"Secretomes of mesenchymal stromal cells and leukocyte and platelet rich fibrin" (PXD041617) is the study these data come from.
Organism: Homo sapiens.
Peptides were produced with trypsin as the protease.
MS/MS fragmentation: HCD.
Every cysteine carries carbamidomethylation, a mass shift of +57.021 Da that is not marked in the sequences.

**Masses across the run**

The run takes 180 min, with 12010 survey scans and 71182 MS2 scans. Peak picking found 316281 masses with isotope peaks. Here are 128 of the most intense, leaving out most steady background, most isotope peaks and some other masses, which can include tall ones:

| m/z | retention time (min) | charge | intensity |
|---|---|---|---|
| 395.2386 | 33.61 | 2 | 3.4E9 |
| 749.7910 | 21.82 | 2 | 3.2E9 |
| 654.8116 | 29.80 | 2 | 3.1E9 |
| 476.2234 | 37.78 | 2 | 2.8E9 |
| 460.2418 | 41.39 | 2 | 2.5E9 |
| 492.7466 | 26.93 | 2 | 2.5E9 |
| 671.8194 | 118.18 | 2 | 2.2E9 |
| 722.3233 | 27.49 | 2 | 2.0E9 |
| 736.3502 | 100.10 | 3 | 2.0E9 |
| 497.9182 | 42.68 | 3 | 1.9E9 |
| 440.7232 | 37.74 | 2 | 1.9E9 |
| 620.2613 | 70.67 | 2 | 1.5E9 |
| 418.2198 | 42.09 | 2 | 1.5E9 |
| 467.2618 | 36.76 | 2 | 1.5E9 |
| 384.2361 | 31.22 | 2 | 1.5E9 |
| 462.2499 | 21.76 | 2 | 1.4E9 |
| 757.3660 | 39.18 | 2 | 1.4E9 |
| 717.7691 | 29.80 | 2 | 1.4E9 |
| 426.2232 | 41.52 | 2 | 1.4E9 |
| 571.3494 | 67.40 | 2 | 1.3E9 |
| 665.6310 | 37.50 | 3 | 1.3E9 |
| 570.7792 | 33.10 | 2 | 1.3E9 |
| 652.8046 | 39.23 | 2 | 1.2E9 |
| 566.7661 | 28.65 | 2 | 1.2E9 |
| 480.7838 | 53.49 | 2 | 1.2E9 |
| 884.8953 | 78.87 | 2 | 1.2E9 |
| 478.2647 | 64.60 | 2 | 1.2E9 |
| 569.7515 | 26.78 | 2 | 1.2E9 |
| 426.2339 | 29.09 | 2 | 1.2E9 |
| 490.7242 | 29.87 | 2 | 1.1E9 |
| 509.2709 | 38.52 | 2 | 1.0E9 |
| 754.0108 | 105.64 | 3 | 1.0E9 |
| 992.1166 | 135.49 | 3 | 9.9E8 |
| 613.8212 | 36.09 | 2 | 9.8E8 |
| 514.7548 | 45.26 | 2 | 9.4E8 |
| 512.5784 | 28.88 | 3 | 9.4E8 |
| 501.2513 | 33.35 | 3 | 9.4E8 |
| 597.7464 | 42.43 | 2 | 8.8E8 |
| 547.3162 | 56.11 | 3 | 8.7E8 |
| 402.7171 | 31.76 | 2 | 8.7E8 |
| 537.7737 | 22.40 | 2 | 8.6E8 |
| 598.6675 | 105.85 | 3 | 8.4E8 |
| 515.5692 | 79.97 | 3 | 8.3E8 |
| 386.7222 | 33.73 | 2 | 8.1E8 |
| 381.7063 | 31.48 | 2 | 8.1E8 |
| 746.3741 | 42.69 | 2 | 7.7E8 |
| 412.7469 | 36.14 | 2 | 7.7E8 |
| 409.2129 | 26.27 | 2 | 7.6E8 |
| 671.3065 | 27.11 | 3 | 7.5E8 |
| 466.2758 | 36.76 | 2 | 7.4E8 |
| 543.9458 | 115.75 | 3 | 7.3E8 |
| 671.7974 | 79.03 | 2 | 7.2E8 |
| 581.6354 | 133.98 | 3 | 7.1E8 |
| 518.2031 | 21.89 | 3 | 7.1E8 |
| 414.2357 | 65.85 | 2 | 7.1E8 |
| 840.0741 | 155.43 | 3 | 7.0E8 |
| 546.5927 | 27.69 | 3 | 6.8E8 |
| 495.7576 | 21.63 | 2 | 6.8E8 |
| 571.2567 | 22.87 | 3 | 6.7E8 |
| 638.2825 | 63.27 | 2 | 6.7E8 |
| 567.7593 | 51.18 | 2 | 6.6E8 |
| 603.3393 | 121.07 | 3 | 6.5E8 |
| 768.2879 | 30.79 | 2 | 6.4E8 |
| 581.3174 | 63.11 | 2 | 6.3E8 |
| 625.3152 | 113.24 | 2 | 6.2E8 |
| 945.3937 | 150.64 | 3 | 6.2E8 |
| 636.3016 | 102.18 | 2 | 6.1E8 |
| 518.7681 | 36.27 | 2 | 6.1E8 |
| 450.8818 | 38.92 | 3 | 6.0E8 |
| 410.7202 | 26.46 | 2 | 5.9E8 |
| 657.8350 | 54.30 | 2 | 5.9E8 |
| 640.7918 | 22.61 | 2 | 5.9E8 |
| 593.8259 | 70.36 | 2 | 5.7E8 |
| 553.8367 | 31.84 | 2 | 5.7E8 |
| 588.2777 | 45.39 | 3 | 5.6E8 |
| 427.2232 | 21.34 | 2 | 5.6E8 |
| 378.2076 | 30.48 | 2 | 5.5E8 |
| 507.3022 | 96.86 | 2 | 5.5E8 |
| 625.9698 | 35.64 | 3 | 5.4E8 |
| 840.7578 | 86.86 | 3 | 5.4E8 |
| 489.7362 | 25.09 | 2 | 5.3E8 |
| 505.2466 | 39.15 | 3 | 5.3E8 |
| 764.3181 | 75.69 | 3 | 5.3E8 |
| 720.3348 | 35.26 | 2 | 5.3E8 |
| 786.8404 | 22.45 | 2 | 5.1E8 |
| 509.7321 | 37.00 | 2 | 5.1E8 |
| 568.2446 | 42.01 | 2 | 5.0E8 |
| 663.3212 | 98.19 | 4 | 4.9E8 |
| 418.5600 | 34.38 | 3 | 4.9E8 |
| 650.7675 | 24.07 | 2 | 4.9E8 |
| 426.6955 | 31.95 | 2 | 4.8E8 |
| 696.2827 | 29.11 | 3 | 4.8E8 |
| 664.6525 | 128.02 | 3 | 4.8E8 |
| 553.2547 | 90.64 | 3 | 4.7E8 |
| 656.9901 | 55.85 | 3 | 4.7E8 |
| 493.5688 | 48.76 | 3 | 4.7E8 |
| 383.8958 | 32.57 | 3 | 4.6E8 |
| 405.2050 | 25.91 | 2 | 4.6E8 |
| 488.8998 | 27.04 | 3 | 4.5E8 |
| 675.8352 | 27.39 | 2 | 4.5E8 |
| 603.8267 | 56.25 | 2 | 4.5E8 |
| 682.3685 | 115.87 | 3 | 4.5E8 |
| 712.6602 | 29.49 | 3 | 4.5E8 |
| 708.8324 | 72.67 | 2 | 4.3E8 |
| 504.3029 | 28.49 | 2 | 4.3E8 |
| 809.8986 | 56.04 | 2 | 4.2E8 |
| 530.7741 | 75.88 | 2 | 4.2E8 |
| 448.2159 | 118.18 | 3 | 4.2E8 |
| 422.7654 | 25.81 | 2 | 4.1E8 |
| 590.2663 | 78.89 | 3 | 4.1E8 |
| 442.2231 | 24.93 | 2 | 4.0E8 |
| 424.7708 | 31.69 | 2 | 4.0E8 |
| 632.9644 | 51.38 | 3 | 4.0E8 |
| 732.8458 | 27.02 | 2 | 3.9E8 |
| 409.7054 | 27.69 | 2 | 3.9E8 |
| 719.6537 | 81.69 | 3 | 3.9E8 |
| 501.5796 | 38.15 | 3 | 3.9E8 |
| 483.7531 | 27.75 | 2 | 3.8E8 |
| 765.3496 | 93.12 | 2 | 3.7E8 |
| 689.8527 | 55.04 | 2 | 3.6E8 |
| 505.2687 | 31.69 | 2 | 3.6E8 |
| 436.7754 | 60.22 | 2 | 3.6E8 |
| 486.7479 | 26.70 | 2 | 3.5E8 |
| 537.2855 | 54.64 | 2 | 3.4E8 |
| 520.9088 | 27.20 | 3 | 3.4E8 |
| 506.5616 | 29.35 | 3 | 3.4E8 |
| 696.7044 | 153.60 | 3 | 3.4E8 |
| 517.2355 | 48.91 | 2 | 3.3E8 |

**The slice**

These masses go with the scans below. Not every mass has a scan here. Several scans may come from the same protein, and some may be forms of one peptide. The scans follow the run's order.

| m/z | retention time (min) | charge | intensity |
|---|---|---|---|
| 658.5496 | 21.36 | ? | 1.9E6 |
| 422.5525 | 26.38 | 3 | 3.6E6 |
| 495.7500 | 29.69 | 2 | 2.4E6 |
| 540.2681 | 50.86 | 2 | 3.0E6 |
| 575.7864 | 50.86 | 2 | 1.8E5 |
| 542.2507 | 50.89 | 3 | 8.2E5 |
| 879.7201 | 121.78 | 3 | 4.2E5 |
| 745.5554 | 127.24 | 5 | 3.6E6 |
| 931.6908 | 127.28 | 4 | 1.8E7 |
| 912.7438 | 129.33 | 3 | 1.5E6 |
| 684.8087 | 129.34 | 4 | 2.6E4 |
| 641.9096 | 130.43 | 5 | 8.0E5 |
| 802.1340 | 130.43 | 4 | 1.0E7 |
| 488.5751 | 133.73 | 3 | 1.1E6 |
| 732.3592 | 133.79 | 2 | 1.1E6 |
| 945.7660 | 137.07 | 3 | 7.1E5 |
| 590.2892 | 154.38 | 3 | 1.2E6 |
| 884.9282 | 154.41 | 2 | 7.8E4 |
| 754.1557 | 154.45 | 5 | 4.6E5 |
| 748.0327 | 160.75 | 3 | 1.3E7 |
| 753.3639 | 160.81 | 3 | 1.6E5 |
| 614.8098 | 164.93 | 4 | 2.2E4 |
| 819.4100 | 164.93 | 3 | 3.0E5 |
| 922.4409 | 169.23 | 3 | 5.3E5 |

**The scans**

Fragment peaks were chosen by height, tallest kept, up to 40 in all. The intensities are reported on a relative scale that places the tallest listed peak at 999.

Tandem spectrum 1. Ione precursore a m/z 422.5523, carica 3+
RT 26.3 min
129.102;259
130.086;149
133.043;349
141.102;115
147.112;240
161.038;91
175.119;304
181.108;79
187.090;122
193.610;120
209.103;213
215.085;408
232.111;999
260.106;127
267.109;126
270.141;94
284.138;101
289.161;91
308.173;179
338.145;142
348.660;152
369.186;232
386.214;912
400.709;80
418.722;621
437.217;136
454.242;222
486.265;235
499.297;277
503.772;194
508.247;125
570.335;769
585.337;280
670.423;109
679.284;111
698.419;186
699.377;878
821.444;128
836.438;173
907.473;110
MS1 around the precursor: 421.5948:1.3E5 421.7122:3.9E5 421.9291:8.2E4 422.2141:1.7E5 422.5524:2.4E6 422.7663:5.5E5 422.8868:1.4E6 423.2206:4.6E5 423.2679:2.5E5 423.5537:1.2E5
Rank 1: CVVAHEALPNR
Estimated confidence: 0.99
Alternatives: none close
Protein: Immunoglobulin heavy constant mu (IGHM, P01871) (or a close relative)
Peak annotations:
  133.043 a1
  175.119 y1
  181.108 AH-CO internal
  193.610 y3++
  209.103 AH internal
  232.111 a2
  260.106 b2
  267.109 HE internal
  284.138 b5++
  289.161 y2
  308.173 VAH internal
  338.145 AHE internal
  348.660 b6++
  369.186 y3-NH3
  386.214 y3
  418.722 y7++
  437.217 VAHE internal
  454.242 y8++
  499.297 y4
  503.772 y9++
  570.335 y5
  699.377 y6
  836.438 y7
  907.473 y8

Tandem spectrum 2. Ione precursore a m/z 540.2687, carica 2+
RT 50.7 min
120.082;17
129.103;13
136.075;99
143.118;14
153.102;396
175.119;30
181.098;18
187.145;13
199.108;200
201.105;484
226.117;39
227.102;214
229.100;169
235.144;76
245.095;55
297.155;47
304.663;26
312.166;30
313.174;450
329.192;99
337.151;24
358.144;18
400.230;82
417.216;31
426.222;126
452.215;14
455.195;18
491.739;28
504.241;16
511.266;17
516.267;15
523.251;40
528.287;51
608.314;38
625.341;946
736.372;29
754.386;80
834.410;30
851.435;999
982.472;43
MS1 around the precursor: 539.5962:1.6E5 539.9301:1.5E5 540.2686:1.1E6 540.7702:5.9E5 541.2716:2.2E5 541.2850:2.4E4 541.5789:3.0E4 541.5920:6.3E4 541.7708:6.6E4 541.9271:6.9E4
Rank 1: PMPEPQAPGR
Estimated confidence: 0.99
Alternatives: none close
Protein: Immunoglobulin heavy constant mu (IGHM, P01871) (or a close relative)
Peak annotations:
  175.119 y1
  199.108 PE-CO internal
  201.105 a2
  226.117 PQ internal
  227.102 PE internal
  229.100 b2
  297.155 PQA internal
  304.663 y6-NH3++
  312.166 y3-NH3
  313.174 y6++
  329.192 y3
  358.144 MPE internal
  400.230 y4
  417.216 y8-H2O++
  426.222 y8++
  452.215 PEPQ internal
  455.195 b4
  491.739 y9++
  511.266 y5-NH3
  523.251 PEPQA internal
  528.287 y5
  608.314 y6-NH3
  625.341 y6
  736.372 y7-H2O
  754.386 y7
  834.410 y8-NH3
  851.435 y8
  982.472 y9

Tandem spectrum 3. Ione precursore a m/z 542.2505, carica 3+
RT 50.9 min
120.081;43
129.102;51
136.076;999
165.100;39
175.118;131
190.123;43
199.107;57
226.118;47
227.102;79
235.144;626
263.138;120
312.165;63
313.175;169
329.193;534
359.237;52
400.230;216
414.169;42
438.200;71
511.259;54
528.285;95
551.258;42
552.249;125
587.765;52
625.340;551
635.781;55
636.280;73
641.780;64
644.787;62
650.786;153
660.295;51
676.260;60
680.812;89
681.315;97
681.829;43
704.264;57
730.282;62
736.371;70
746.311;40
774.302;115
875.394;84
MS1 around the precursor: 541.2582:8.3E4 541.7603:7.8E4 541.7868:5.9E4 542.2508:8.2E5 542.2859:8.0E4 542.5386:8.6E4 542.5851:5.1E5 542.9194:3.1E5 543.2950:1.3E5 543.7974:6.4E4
Against scan 2, this peptide measures about 545.21 Da heavier. The two peak together, so the shorter may have broken off the longer in the ion source. Shared peaks include that scan's y1, y3, y4, y5, y6 and y6++.
Rank 1: YVTSAPMPEPQAPGR + an aluminium ion in place of three protons (+23.958 Da) (site open)
Estimated confidence: 0.90
Alternatives: none close
Protein: Immunoglobulin heavy constant mu (IGHM, P01871) (or a close relative)
Peak annotations:
  136.076 Imm-Y
  165.100 y3++
  175.118 y1
  226.118 PQ internal
  235.144 a2
  263.138 b2
  312.165 y3-NH3
  313.175 y6++
  329.193 y3
  400.230 y4
  438.200 y8++
  511.259 y5-NH3
  528.285 y5
  552.249 y10++
  587.765 y11++
  625.340 y6
  704.264 PMPE(+23.96)PQ internal
  875.394 y8

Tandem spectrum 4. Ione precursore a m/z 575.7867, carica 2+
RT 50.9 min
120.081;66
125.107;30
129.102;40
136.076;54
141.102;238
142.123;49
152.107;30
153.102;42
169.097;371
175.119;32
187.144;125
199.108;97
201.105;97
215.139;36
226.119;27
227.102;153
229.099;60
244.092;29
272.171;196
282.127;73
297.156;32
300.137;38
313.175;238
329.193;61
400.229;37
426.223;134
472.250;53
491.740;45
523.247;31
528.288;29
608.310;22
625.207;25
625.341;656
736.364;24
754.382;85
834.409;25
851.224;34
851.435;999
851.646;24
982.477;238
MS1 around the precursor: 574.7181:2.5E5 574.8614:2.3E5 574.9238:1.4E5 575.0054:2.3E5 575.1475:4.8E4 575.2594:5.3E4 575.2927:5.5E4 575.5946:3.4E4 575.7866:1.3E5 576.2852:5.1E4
Against scan 2, the neutral mass is about 71.04 Da heavier. The two peak together, so the shorter may have broken off the longer in the ion source. Recurring here: that scan's y5, y6, y6++, y7, y8, y8++, y9 and y9++. Moved by the same mass: scan 2's b2 to 300.137 (b3 here).
Rank 1: APMPEPQAPGR
Estimated confidence: 0.99
Alternatives: none close
Protein: Immunoglobulin heavy constant mu (IGHM, P01871) (or a close relative)
Peak annotations:
  141.102 a2
  169.097 b2
  175.119 y1
  199.108 PE-CO internal
  201.105 PM-CO internal
  226.119 PQ internal
  227.102 PE internal
  229.099 PM internal
  282.127 b3-H2O
  297.156 PQA internal
  300.137 b3
  313.175 y6++
  329.193 y3
  400.229 y4
  426.223 y8++
  491.740 y9++
  523.247 PEPQA internal
  528.288 y5
  608.310 y6-NH3
  625.341 y6
  754.382 y7
  834.409 y8-NH3
  851.435 y8
  982.477 y9

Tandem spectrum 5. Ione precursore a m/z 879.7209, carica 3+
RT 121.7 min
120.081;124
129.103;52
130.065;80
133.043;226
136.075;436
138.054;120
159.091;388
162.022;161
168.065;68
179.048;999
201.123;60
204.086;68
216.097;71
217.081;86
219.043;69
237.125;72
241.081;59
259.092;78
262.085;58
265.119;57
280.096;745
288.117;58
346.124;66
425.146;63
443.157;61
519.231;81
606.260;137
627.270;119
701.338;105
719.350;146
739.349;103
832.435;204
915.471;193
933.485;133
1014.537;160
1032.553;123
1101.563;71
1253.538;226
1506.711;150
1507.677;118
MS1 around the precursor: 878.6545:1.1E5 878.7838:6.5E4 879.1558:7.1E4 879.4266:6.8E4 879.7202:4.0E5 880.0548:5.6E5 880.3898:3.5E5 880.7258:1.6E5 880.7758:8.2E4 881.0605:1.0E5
Rank 1: YFAHSILTVSEEEWNTGETYTC
Estimated confidence: 0.90
Alternatives: none close
Protein: Immunoglobulin heavy constant mu (IGHM, P01871)
Peak annotations:
  120.081 Imm-F
  133.043 Imm-C(cam)
  136.075 Imm-Y
  159.091 Imm-W
  179.048 y1
  201.123 SI internal
  216.097 NT internal
  217.081 SE internal
  237.125 TY-CO internal
  241.081 EE-H2O internal
  259.092 EE internal
  262.085 y2-H2O
  265.119 TY internal
  280.096 y2
  288.117 TGE internal
  346.124 SEE internal
  425.146 y3-H2O
  443.157 y3
  519.231 b4
  606.260 b5
  701.338 b6-H2O
  719.350 b6
  832.435 b7
  915.471 b8-H2O
  933.485 b8
  1014.537 b9-H2O
  1032.553 b9
  1101.563 b10-H2O
  1506.711 b13

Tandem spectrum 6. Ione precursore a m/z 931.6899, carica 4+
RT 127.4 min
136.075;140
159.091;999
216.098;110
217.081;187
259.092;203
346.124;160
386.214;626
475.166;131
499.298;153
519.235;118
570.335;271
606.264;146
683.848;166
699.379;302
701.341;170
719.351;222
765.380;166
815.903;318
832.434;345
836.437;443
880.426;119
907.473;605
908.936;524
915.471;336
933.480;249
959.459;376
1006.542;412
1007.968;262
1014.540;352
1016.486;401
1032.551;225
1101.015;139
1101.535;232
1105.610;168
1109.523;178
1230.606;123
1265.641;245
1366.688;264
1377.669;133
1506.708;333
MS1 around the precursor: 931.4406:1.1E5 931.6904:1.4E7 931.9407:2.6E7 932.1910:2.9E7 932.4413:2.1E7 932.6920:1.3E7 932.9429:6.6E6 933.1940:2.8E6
Relative to scan 5, this peptide measures about 1086.59 Da heavier. Recurring here: that scan's b4, b5, b6, b7, b8, b9 and b13. Shifted by that mass: scan 5's y1 to 1265.641 (y11 here), y2 to 1366.688 (y12 here).
Rank 1: YFAHSILTVSEEEWNTGETYTCVVAHEALPNR
Estimated confidence: 0.99
Alternatives: none close
Protein: Immunoglobulin heavy constant mu (IGHM, P01871)
Peak annotations:
  136.075 Imm-Y
  159.091 Imm-W
  216.098 NT internal
  217.081 SE internal
  259.092 EE internal
  346.124 SEE internal
  386.214 y3
  475.166 SEEE internal
  499.298 y4
  519.235 b4
  570.335 y5
  606.264 b5
  683.848 y12++
  699.379 y6
  701.341 b6-H2O
  719.351 b6
  765.380 y13++
  815.903 y14++
  832.434 b7
  836.437 y7
  880.426 y15++
  907.473 y8
  908.936 y16++
  915.471 b8-H2O
  933.480 b8
  959.459 y17++
  1006.542 y9
  1007.968 y18-NH3++
  1014.540 b9-H2O
  1016.486 y18++
  1032.551 b9
  1101.015 y19-NH3++
  1105.610 y10
  1109.523 y19++
  1230.606 b11-H2O
  1265.641 y11
  1366.688 y12
  1377.669 b12
  1506.708 b13

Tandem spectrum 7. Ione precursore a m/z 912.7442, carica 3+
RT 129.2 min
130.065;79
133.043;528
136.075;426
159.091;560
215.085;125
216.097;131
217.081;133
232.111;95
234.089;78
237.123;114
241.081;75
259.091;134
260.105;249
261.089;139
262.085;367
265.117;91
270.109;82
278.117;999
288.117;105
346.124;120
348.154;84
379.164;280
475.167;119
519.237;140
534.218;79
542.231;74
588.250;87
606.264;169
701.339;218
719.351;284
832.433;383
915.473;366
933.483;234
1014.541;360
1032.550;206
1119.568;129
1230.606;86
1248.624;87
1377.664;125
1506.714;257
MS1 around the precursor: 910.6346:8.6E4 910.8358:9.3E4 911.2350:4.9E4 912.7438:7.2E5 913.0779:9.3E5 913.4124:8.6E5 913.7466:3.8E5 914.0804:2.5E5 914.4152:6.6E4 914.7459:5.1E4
Against scan 5, the neutral mass is about 99.07 Da heavier. The peaks in common include scan 5's b4, b5, b6, b7, b8, b9 and b13. Moved by the same mass: scan 5's y1 to 278.117 (y2 here), y2 to 379.164 (y3 here), y3 to 542.231 (y4 here).
Rank 1: YFAHSILTVSEEEWNTGETYTCV
Estimated confidence: 0.99
Alternatives: none close
Protein: Immunoglobulin heavy constant mu (IGHM, P01871)
Peak annotations:
  133.043 Imm-C(cam)
  136.075 Imm-Y
  159.091 Imm-W
  216.097 NT internal
  217.081 SE internal
  234.089 TC-CO internal
  237.123 TY-CO internal
  241.081 EE-H2O internal
  259.091 EE internal
  260.105 y2-H2O
  262.085 TC internal
  265.117 TY internal
  270.109 TGE-H2O internal
  278.117 y2
  288.117 TGE internal
  346.124 SEE internal
  379.164 y3
  475.167 SEEE internal
  519.237 b4
  542.231 y4
  588.250 b5-H2O
  606.264 b5
  701.339 b6-H2O
  719.351 b6
  832.433 b7
  915.473 b8-H2O
  933.483 b8
  1014.541 b9-H2O
  1032.550 b9
  1230.606 b11-H2O
  1248.624 b11
  1377.664 b12
  1506.714 b13

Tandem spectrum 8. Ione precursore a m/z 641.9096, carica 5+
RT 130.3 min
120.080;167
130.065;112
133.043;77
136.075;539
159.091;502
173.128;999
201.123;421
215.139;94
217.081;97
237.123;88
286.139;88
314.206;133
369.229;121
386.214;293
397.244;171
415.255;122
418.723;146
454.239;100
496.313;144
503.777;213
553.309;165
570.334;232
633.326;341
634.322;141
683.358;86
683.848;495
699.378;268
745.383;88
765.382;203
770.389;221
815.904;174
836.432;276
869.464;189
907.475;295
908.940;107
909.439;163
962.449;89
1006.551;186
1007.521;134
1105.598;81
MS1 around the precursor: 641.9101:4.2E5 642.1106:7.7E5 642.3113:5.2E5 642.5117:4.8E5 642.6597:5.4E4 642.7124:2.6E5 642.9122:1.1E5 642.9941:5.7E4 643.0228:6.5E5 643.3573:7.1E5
Compared with scan 6, the neutral mass is about 518.22 Da lighter. The peaks in common include that scan's y7, y8, y9, y10, y12++, y13++, y14++ and y16++. Moved by the same mass: that scan's b8 to 415.255 (b4 here).
Rank 1: SILTVSEEEWNTGETYTCVVAHEALPNR
Estimated confidence: 0.99
Alternatives: none close
Protein: Immunoglobulin heavy constant mu (IGHM, P01871)
Peak annotations:
  133.043 Imm-C(cam)
  136.075 Imm-Y
  159.091 Imm-W
  173.128 a2
  201.123 b2
  215.139 LT internal
  217.081 SE internal
  314.206 b3
  386.214 y3
  397.244 b4-H2O
  415.255 b4
  418.723 y7++
  454.239 y8++
  496.313 b5-H2O
  503.777 y9++
  553.309 y10++
  570.334 y5
  633.326 y11++
  683.848 y12++
  699.378 y6
  765.382 y13++
  815.904 y14++
  836.432 y7
  907.475 y8
  908.940 y16++
  909.439 y16++ 13C
  1006.551 y9
  1105.598 y10

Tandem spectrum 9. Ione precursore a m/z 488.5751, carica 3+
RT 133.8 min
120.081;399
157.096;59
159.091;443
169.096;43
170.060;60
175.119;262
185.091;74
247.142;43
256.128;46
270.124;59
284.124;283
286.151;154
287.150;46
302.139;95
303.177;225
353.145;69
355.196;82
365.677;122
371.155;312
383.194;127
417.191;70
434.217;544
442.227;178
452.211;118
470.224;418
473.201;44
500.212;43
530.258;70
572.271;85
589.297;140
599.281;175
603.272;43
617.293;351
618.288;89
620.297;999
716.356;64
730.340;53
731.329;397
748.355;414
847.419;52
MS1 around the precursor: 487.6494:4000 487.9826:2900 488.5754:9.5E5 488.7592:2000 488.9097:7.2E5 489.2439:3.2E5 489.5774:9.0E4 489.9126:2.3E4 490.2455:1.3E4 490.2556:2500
Rank 1: SPADVFVQWMQR
Estimated confidence: 0.99
Alternatives: none close
Protein: Immunoglobulin heavy constant mu (IGHM, P01871) (or a close relative)
Peak annotations:
  120.081 Imm-F
  157.096 a2
  159.091 Imm-W
  169.096 PA internal
  175.119 y1
  185.091 b2
  247.142 VF internal
  256.128 b3
  284.124 PAD internal
  286.151 y2-NH3
  302.139 y4-NH3++
  303.177 y2
  353.145 b4-H2O
  371.155 b4
  383.194 PADV internal
  417.191 y3-NH3
  434.217 y3
  442.227 a5
  452.211 b5-H2O
  470.224 b5
  530.258 PADVF internal
  589.297 a6
  599.281 b6-H2O
  603.272 y4-NH3
  617.293 b6
  620.297 y4
  716.356 b7
  731.329 y5-NH3
  748.355 y5
  847.419 y6

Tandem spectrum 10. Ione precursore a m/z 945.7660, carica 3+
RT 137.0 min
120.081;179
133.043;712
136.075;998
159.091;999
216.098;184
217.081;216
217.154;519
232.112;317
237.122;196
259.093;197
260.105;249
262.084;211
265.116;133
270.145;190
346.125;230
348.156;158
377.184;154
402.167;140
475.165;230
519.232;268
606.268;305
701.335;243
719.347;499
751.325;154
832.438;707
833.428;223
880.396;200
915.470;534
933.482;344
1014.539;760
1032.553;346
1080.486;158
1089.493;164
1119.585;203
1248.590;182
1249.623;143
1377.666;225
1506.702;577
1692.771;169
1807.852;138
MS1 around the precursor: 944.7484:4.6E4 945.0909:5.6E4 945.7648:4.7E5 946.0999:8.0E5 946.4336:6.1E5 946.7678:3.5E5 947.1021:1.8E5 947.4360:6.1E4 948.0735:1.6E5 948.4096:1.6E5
Against scan 7, the neutral mass is about 99.07 Da heavier. The peaks in common include that scan's b4, b5, b6, b7, b8, b9, b12 and b13. Moved by the same mass: that scan's y2 to 377.184 (y3 here).
Rank 1: YFAHSILTVSEEEWNTGETYTCVV
Estimated confidence: 0.99
Alternatives: none close
Protein: Immunoglobulin heavy constant mu (IGHM, P01871)
Peak annotations:
  120.081 Imm-F
  133.043 Imm-C(cam)
  136.075 Imm-Y
  159.091 Imm-W
  216.098 NT internal
  217.081 SE internal
  217.154 y2
  232.112 CV-CO internal
  237.122 TY-CO internal
  259.093 EE internal
  260.105 CV internal
  262.084 TC internal
  265.116 TY internal
  346.125 SEE internal
  377.184 y3
  475.165 SEEE internal
  519.232 b4
  606.268 b5
  701.335 b6-H2O
  719.347 b6
  832.438 b7
  915.470 b8-H2O
  933.482 b8
  1014.539 b9-H2O
  1032.553 b9
  1089.493 b19-NH3++
  1119.585 b10
  1377.666 b12
  1506.702 b13
  1692.771 b14

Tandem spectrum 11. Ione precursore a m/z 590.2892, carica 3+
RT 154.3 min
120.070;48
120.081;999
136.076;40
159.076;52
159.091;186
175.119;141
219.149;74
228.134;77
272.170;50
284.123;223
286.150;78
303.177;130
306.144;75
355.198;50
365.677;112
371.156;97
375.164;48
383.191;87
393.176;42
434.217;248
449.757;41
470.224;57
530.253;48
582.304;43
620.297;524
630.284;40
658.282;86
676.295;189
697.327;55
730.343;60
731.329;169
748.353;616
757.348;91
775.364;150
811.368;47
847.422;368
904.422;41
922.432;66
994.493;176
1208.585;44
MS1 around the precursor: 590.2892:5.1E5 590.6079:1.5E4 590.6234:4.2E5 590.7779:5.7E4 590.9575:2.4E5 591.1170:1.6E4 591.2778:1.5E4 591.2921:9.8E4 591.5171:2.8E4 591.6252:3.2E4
Compared with scan 9, the neutral mass is about 305.14 Da heavier. Recurring here: that scan's y1, y2, y3, y4, y5 and y6. Shifted by that mass: scan 9's b4 to 676.295 (b7 here), b5 to 775.364 (b8 here), b6 to 922.432 (b9 here).
Rank 1: TGFSPADVFVQWMQR
Estimated confidence: 0.99
Alternatives: none close
Protein: Immunoglobulin heavy constant mu (IGHM, P01871) (or a close relative)
Peak annotations:
  120.081 Imm-F
  159.076 b2
  159.091 Imm-W
  175.119 y1
  228.134 VQ internal
  284.123 PAD internal
  286.150 y2-NH3
  303.177 y2
  306.144 b3
  371.156 SPAD internal
  375.164 b4-H2O
  383.191 PADV internal
  393.176 b4
  434.217 y3
  620.297 y4
  658.282 b7-H2O
  676.295 b7
  731.329 y5-NH3
  748.353 y5
  757.348 b8-H2O
  775.364 b8
  847.422 y6
  904.422 b9-H2O
  922.432 b9
  994.493 y7
  1208.585 y9

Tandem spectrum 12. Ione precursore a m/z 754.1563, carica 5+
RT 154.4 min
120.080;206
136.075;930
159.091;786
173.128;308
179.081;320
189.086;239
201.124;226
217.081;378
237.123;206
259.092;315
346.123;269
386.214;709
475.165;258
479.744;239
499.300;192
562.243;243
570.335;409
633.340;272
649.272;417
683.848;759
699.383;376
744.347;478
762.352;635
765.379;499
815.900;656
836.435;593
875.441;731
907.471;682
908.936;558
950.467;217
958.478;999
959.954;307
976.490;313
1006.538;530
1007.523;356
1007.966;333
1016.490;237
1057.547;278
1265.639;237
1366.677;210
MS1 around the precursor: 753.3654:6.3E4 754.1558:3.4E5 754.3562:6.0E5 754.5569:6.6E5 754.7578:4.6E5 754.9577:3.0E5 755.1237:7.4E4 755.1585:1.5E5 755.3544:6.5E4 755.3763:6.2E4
Compared with scan 6, this peptide measures about 43.01 Da heavier. Recurring here: that scan's y9, y11, y12, y12++, y13++, y14++, y16++ and y18++. Moved by the same mass: that scan's b4 to 562.243, b5 to 649.272, b6 to 762.352, b7 to 875.441, b8 to 976.490.
Rank 1: (+43.01)-YFAHSILTVSEEEWNTGETYTCVVAHEALPNR
Estimated confidence: 0.90
Alternatives: none close
Protein: Immunoglobulin heavy constant mu (IGHM, P01871)
Peak annotations:
  120.080 Imm-F
  136.075 Imm-Y
  159.091 Imm-W
  173.128 SI-CO internal
  179.081 a1
  189.086 SE-CO internal
  201.124 SI internal
  217.081 SE internal
  259.092 EE internal
  346.123 SEE internal
  386.214 y3
  475.165 SEEE internal
  479.744 b8-H2O++
  499.300 y4
  562.243 b4
  570.335 y5
  649.272 b5
  683.848 y12++
  699.383 y6
  744.347 b6-H2O
  762.352 b6
  765.379 y13++
  815.900 y14++
  836.435 y7
  875.441 b7
  907.471 y8
  908.936 y16++
  950.467 y17-H2O++
  958.478 b8-H2O
  976.490 b8
  1006.538 y9
  1007.966 y18-NH3++
  1016.490 y18++
  1057.547 b9-H2O
  1265.639 y11
  1366.677 y12

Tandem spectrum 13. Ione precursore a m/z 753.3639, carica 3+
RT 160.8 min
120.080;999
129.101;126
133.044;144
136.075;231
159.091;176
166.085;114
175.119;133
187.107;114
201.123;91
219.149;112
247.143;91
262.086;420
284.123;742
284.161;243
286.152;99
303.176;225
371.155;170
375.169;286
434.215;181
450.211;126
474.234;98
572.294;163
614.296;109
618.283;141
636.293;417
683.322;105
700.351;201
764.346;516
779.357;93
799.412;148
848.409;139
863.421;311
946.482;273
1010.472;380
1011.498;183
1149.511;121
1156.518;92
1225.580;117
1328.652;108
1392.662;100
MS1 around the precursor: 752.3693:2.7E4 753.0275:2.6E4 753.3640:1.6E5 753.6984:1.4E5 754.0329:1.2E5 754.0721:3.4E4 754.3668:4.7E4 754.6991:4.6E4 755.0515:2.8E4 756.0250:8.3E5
Rank 1: TCLVTGFSPADVFVQWM(+15.99)QR
Estimated confidence: 0.65
Alternatives: TCLVTGFSPADVFVQW(+15.99)MQR, 0.35
The site of the modification is ambiguous.
Protein: Immunoglobulin heavy constant mu (IGHM, P01871) (or a close relative)
Peak annotations for the leading candidate:
  120.080 Imm-F
  133.044 Imm-C(cam)
  159.091 Imm-W
  175.119 y1
  201.123 VT internal
  219.149 VF-CO internal
  247.143 VF internal
  262.086 b2
  284.123 PAD internal
  286.152 y2-NH3
  303.176 y2
  371.155 SPAD internal
  375.169 b3
  450.211 y3
  474.234 b4
  572.294 y4-CH4SO
  614.296 b6-H2O
  618.283 y4-H2O
  636.293 y4
  700.351 y5-CH4SO
  764.346 y5
  799.412 y6-CH4SO
  848.409 b8-H2O
  863.421 y6
  946.482 y7-CH4SO
  1010.472 y7
  1149.511 b11
  1392.662 y11

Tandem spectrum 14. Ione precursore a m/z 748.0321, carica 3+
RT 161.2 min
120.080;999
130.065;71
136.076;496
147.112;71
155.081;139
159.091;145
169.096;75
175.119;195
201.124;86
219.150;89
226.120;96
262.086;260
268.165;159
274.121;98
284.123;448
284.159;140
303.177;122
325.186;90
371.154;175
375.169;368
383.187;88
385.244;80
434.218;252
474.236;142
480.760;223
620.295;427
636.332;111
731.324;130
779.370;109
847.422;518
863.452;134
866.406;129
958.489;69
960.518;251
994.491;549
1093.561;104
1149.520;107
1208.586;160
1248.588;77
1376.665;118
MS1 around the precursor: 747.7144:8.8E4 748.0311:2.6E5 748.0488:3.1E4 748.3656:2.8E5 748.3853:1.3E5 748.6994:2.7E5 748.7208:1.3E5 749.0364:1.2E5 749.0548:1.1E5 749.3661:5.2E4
Compared with scan 11, the neutral mass is about 473.23 Da heavier. The peaks in common include that scan's y1, y2, y3, y4, y6, y7 and y9. Moved by the same mass: scan 11's b3 to 779.370 (b7 here), b4 to 866.406 (b8 here), b7 to 1149.520 (b11 here), b8 to 1248.588 (b12 here).
Rank 1: TCLVTGFSPADVFVQWMQR
Estimated confidence: 0.99
Alternatives: none close
Protein: Immunoglobulin heavy constant mu (IGHM, P01871) (or a close relative)
Peak annotations:
  120.080 Imm-F
  159.091 Imm-W
  169.096 PA internal
  175.119 y1
  201.124 VT internal
  262.086 b2
  274.121 CL internal
  284.123 PAD internal
  303.177 y2
  371.154 SPAD internal
  375.169 b3
  434.218 y3
  474.236 b4
  620.295 y4
  731.324 y5-NH3
  779.370 b7
  847.422 y6
  866.406 b8
  994.491 y7
  1093.561 y8
  1149.520 b11
  1208.586 y9
  1248.588 b12
  1376.665 y11

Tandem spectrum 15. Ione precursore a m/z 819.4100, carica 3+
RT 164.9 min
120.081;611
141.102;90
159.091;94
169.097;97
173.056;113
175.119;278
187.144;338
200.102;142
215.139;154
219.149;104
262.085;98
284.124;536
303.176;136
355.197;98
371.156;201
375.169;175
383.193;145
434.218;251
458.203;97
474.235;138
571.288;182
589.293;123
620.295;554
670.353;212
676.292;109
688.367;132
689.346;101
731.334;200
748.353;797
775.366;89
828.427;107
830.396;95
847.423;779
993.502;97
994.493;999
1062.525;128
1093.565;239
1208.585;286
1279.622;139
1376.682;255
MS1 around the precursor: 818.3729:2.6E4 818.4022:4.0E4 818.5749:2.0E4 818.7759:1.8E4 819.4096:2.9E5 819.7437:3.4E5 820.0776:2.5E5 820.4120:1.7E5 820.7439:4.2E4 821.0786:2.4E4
Relative to scan 14, the neutral mass is about 214.13 Da heavier. The peaks in common include scan 14's y2, y3, y4, y6, y7, y8, y9 and y11. Shifted by that mass: scan 14's b3 to 589.293 (b5 here), b4 to 688.367 (b6 here), b7 to 993.502 (b9 here).
Rank 1: TITCLVTGFSPADVFVQWMQR
Estimated confidence: 0.98
Alternatives: none close
Protein: Immunoglobulin heavy constant mu (IGHM, P01871) (or a close relative)
Peak annotations:
  120.081 Imm-F
  141.102 PA-CO internal
  159.091 Imm-W
  169.097 PA internal
  175.119 y1
  187.144 a2
  215.139 b2
  262.085 TC internal
  284.124 PAD internal
  303.176 y2
  371.156 SPAD internal
  375.169 ITC internal
  383.193 PADV internal
  434.218 y3
  458.203 b4-H2O
  474.235 TCLV internal
  571.288 b5-H2O
  589.293 b5
  620.295 y4
  670.353 b6-H2O
  688.367 b6
  731.334 y5-NH3
  748.353 y5
  828.427 b8-H2O
  830.396 y6-NH3
  847.423 y6
  993.502 b9
  994.493 y7
  1062.525 b10-H2O
  1093.565 y8
  1208.585 y9
  1279.622 y10
  1376.682 y11

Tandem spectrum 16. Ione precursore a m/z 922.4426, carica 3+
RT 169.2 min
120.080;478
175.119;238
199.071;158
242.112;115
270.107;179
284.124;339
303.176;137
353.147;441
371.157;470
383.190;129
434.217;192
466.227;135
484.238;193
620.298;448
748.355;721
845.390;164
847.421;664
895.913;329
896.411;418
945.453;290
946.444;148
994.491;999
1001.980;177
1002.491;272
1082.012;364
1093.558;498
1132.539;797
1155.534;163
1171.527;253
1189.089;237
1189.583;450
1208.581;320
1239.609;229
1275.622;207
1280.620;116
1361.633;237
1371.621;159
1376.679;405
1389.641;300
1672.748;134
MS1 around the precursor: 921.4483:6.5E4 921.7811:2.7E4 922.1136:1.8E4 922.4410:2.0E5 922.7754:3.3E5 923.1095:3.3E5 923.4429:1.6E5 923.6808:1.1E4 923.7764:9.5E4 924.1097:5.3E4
Rank 1: not identified

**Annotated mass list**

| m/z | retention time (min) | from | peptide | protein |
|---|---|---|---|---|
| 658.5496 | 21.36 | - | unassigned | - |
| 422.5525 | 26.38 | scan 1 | CVVAHEALPNR | IGHM (or a close relative) |
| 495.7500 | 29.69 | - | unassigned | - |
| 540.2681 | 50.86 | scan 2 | PMPEPQAPGR | IGHM (or a close relative) |
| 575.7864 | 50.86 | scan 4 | APMPEPQAPGR | IGHM (or a close relative) |
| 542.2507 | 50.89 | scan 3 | YVTSAPMPEPQAPGR, carrying an aluminium ion in place of three protons (+23.958 Da) at an undetermined site | IGHM (or a close relative) |
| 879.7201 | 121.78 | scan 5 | YFAHSILTVSEEEWNTGETYTC | IGHM |
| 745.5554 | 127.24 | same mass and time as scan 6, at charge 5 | YFAHSILTVSEEEWNTGETYTCVVAHEALPNR | IGHM |
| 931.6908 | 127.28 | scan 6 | YFAHSILTVSEEEWNTGETYTCVVAHEALPNR | IGHM |
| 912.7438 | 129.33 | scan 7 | YFAHSILTVSEEEWNTGETYTCV | IGHM |
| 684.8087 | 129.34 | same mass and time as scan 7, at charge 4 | YFAHSILTVSEEEWNTGETYTCV | IGHM |
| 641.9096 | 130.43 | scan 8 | SILTVSEEEWNTGETYTCVVAHEALPNR | IGHM |
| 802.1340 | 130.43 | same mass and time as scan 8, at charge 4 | SILTVSEEEWNTGETYTCVVAHEALPNR | IGHM |
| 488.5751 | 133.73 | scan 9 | SPADVFVQWMQR | IGHM (or a close relative) |
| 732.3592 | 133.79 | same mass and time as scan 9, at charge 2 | SPADVFVQWMQR | IGHM (or a close relative) |
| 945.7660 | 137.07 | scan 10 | YFAHSILTVSEEEWNTGETYTCVV | IGHM |
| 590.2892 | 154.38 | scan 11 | TGFSPADVFVQWMQR | IGHM (or a close relative) |
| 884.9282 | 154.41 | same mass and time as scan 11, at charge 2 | TGFSPADVFVQWMQR | IGHM (or a close relative) |
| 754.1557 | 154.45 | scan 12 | (+43.01)-YFAHSILTVSEEEWNTGETYTCVVAHEALPNR | IGHM |
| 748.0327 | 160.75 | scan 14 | TCLVTGFSPADVFVQWMQR | IGHM (or a close relative) |
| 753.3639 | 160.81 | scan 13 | TCLVTGFSPADVFVQWM(+15.99)QR (site uncertain) | IGHM (or a close relative) |
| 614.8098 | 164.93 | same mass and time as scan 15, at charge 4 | TITCLVTGFSPADVFVQWMQR | IGHM (or a close relative) |
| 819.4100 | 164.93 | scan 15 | TITCLVTGFSPADVFVQWMQR | IGHM (or a close relative) |
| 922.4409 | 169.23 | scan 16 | unassigned | - |

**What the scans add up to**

- Scans 1, 2, 3, 4, 5, 6, 7, 8, 9, 10, 11, 12, 13, 14 and 15: 13 peptides of Immunoglobulin heavy constant mu (IGHM, P01871). These scans cover residues 348-368 and 377-423 of its 474 residues. 8 of the peptides could also come from a close relative.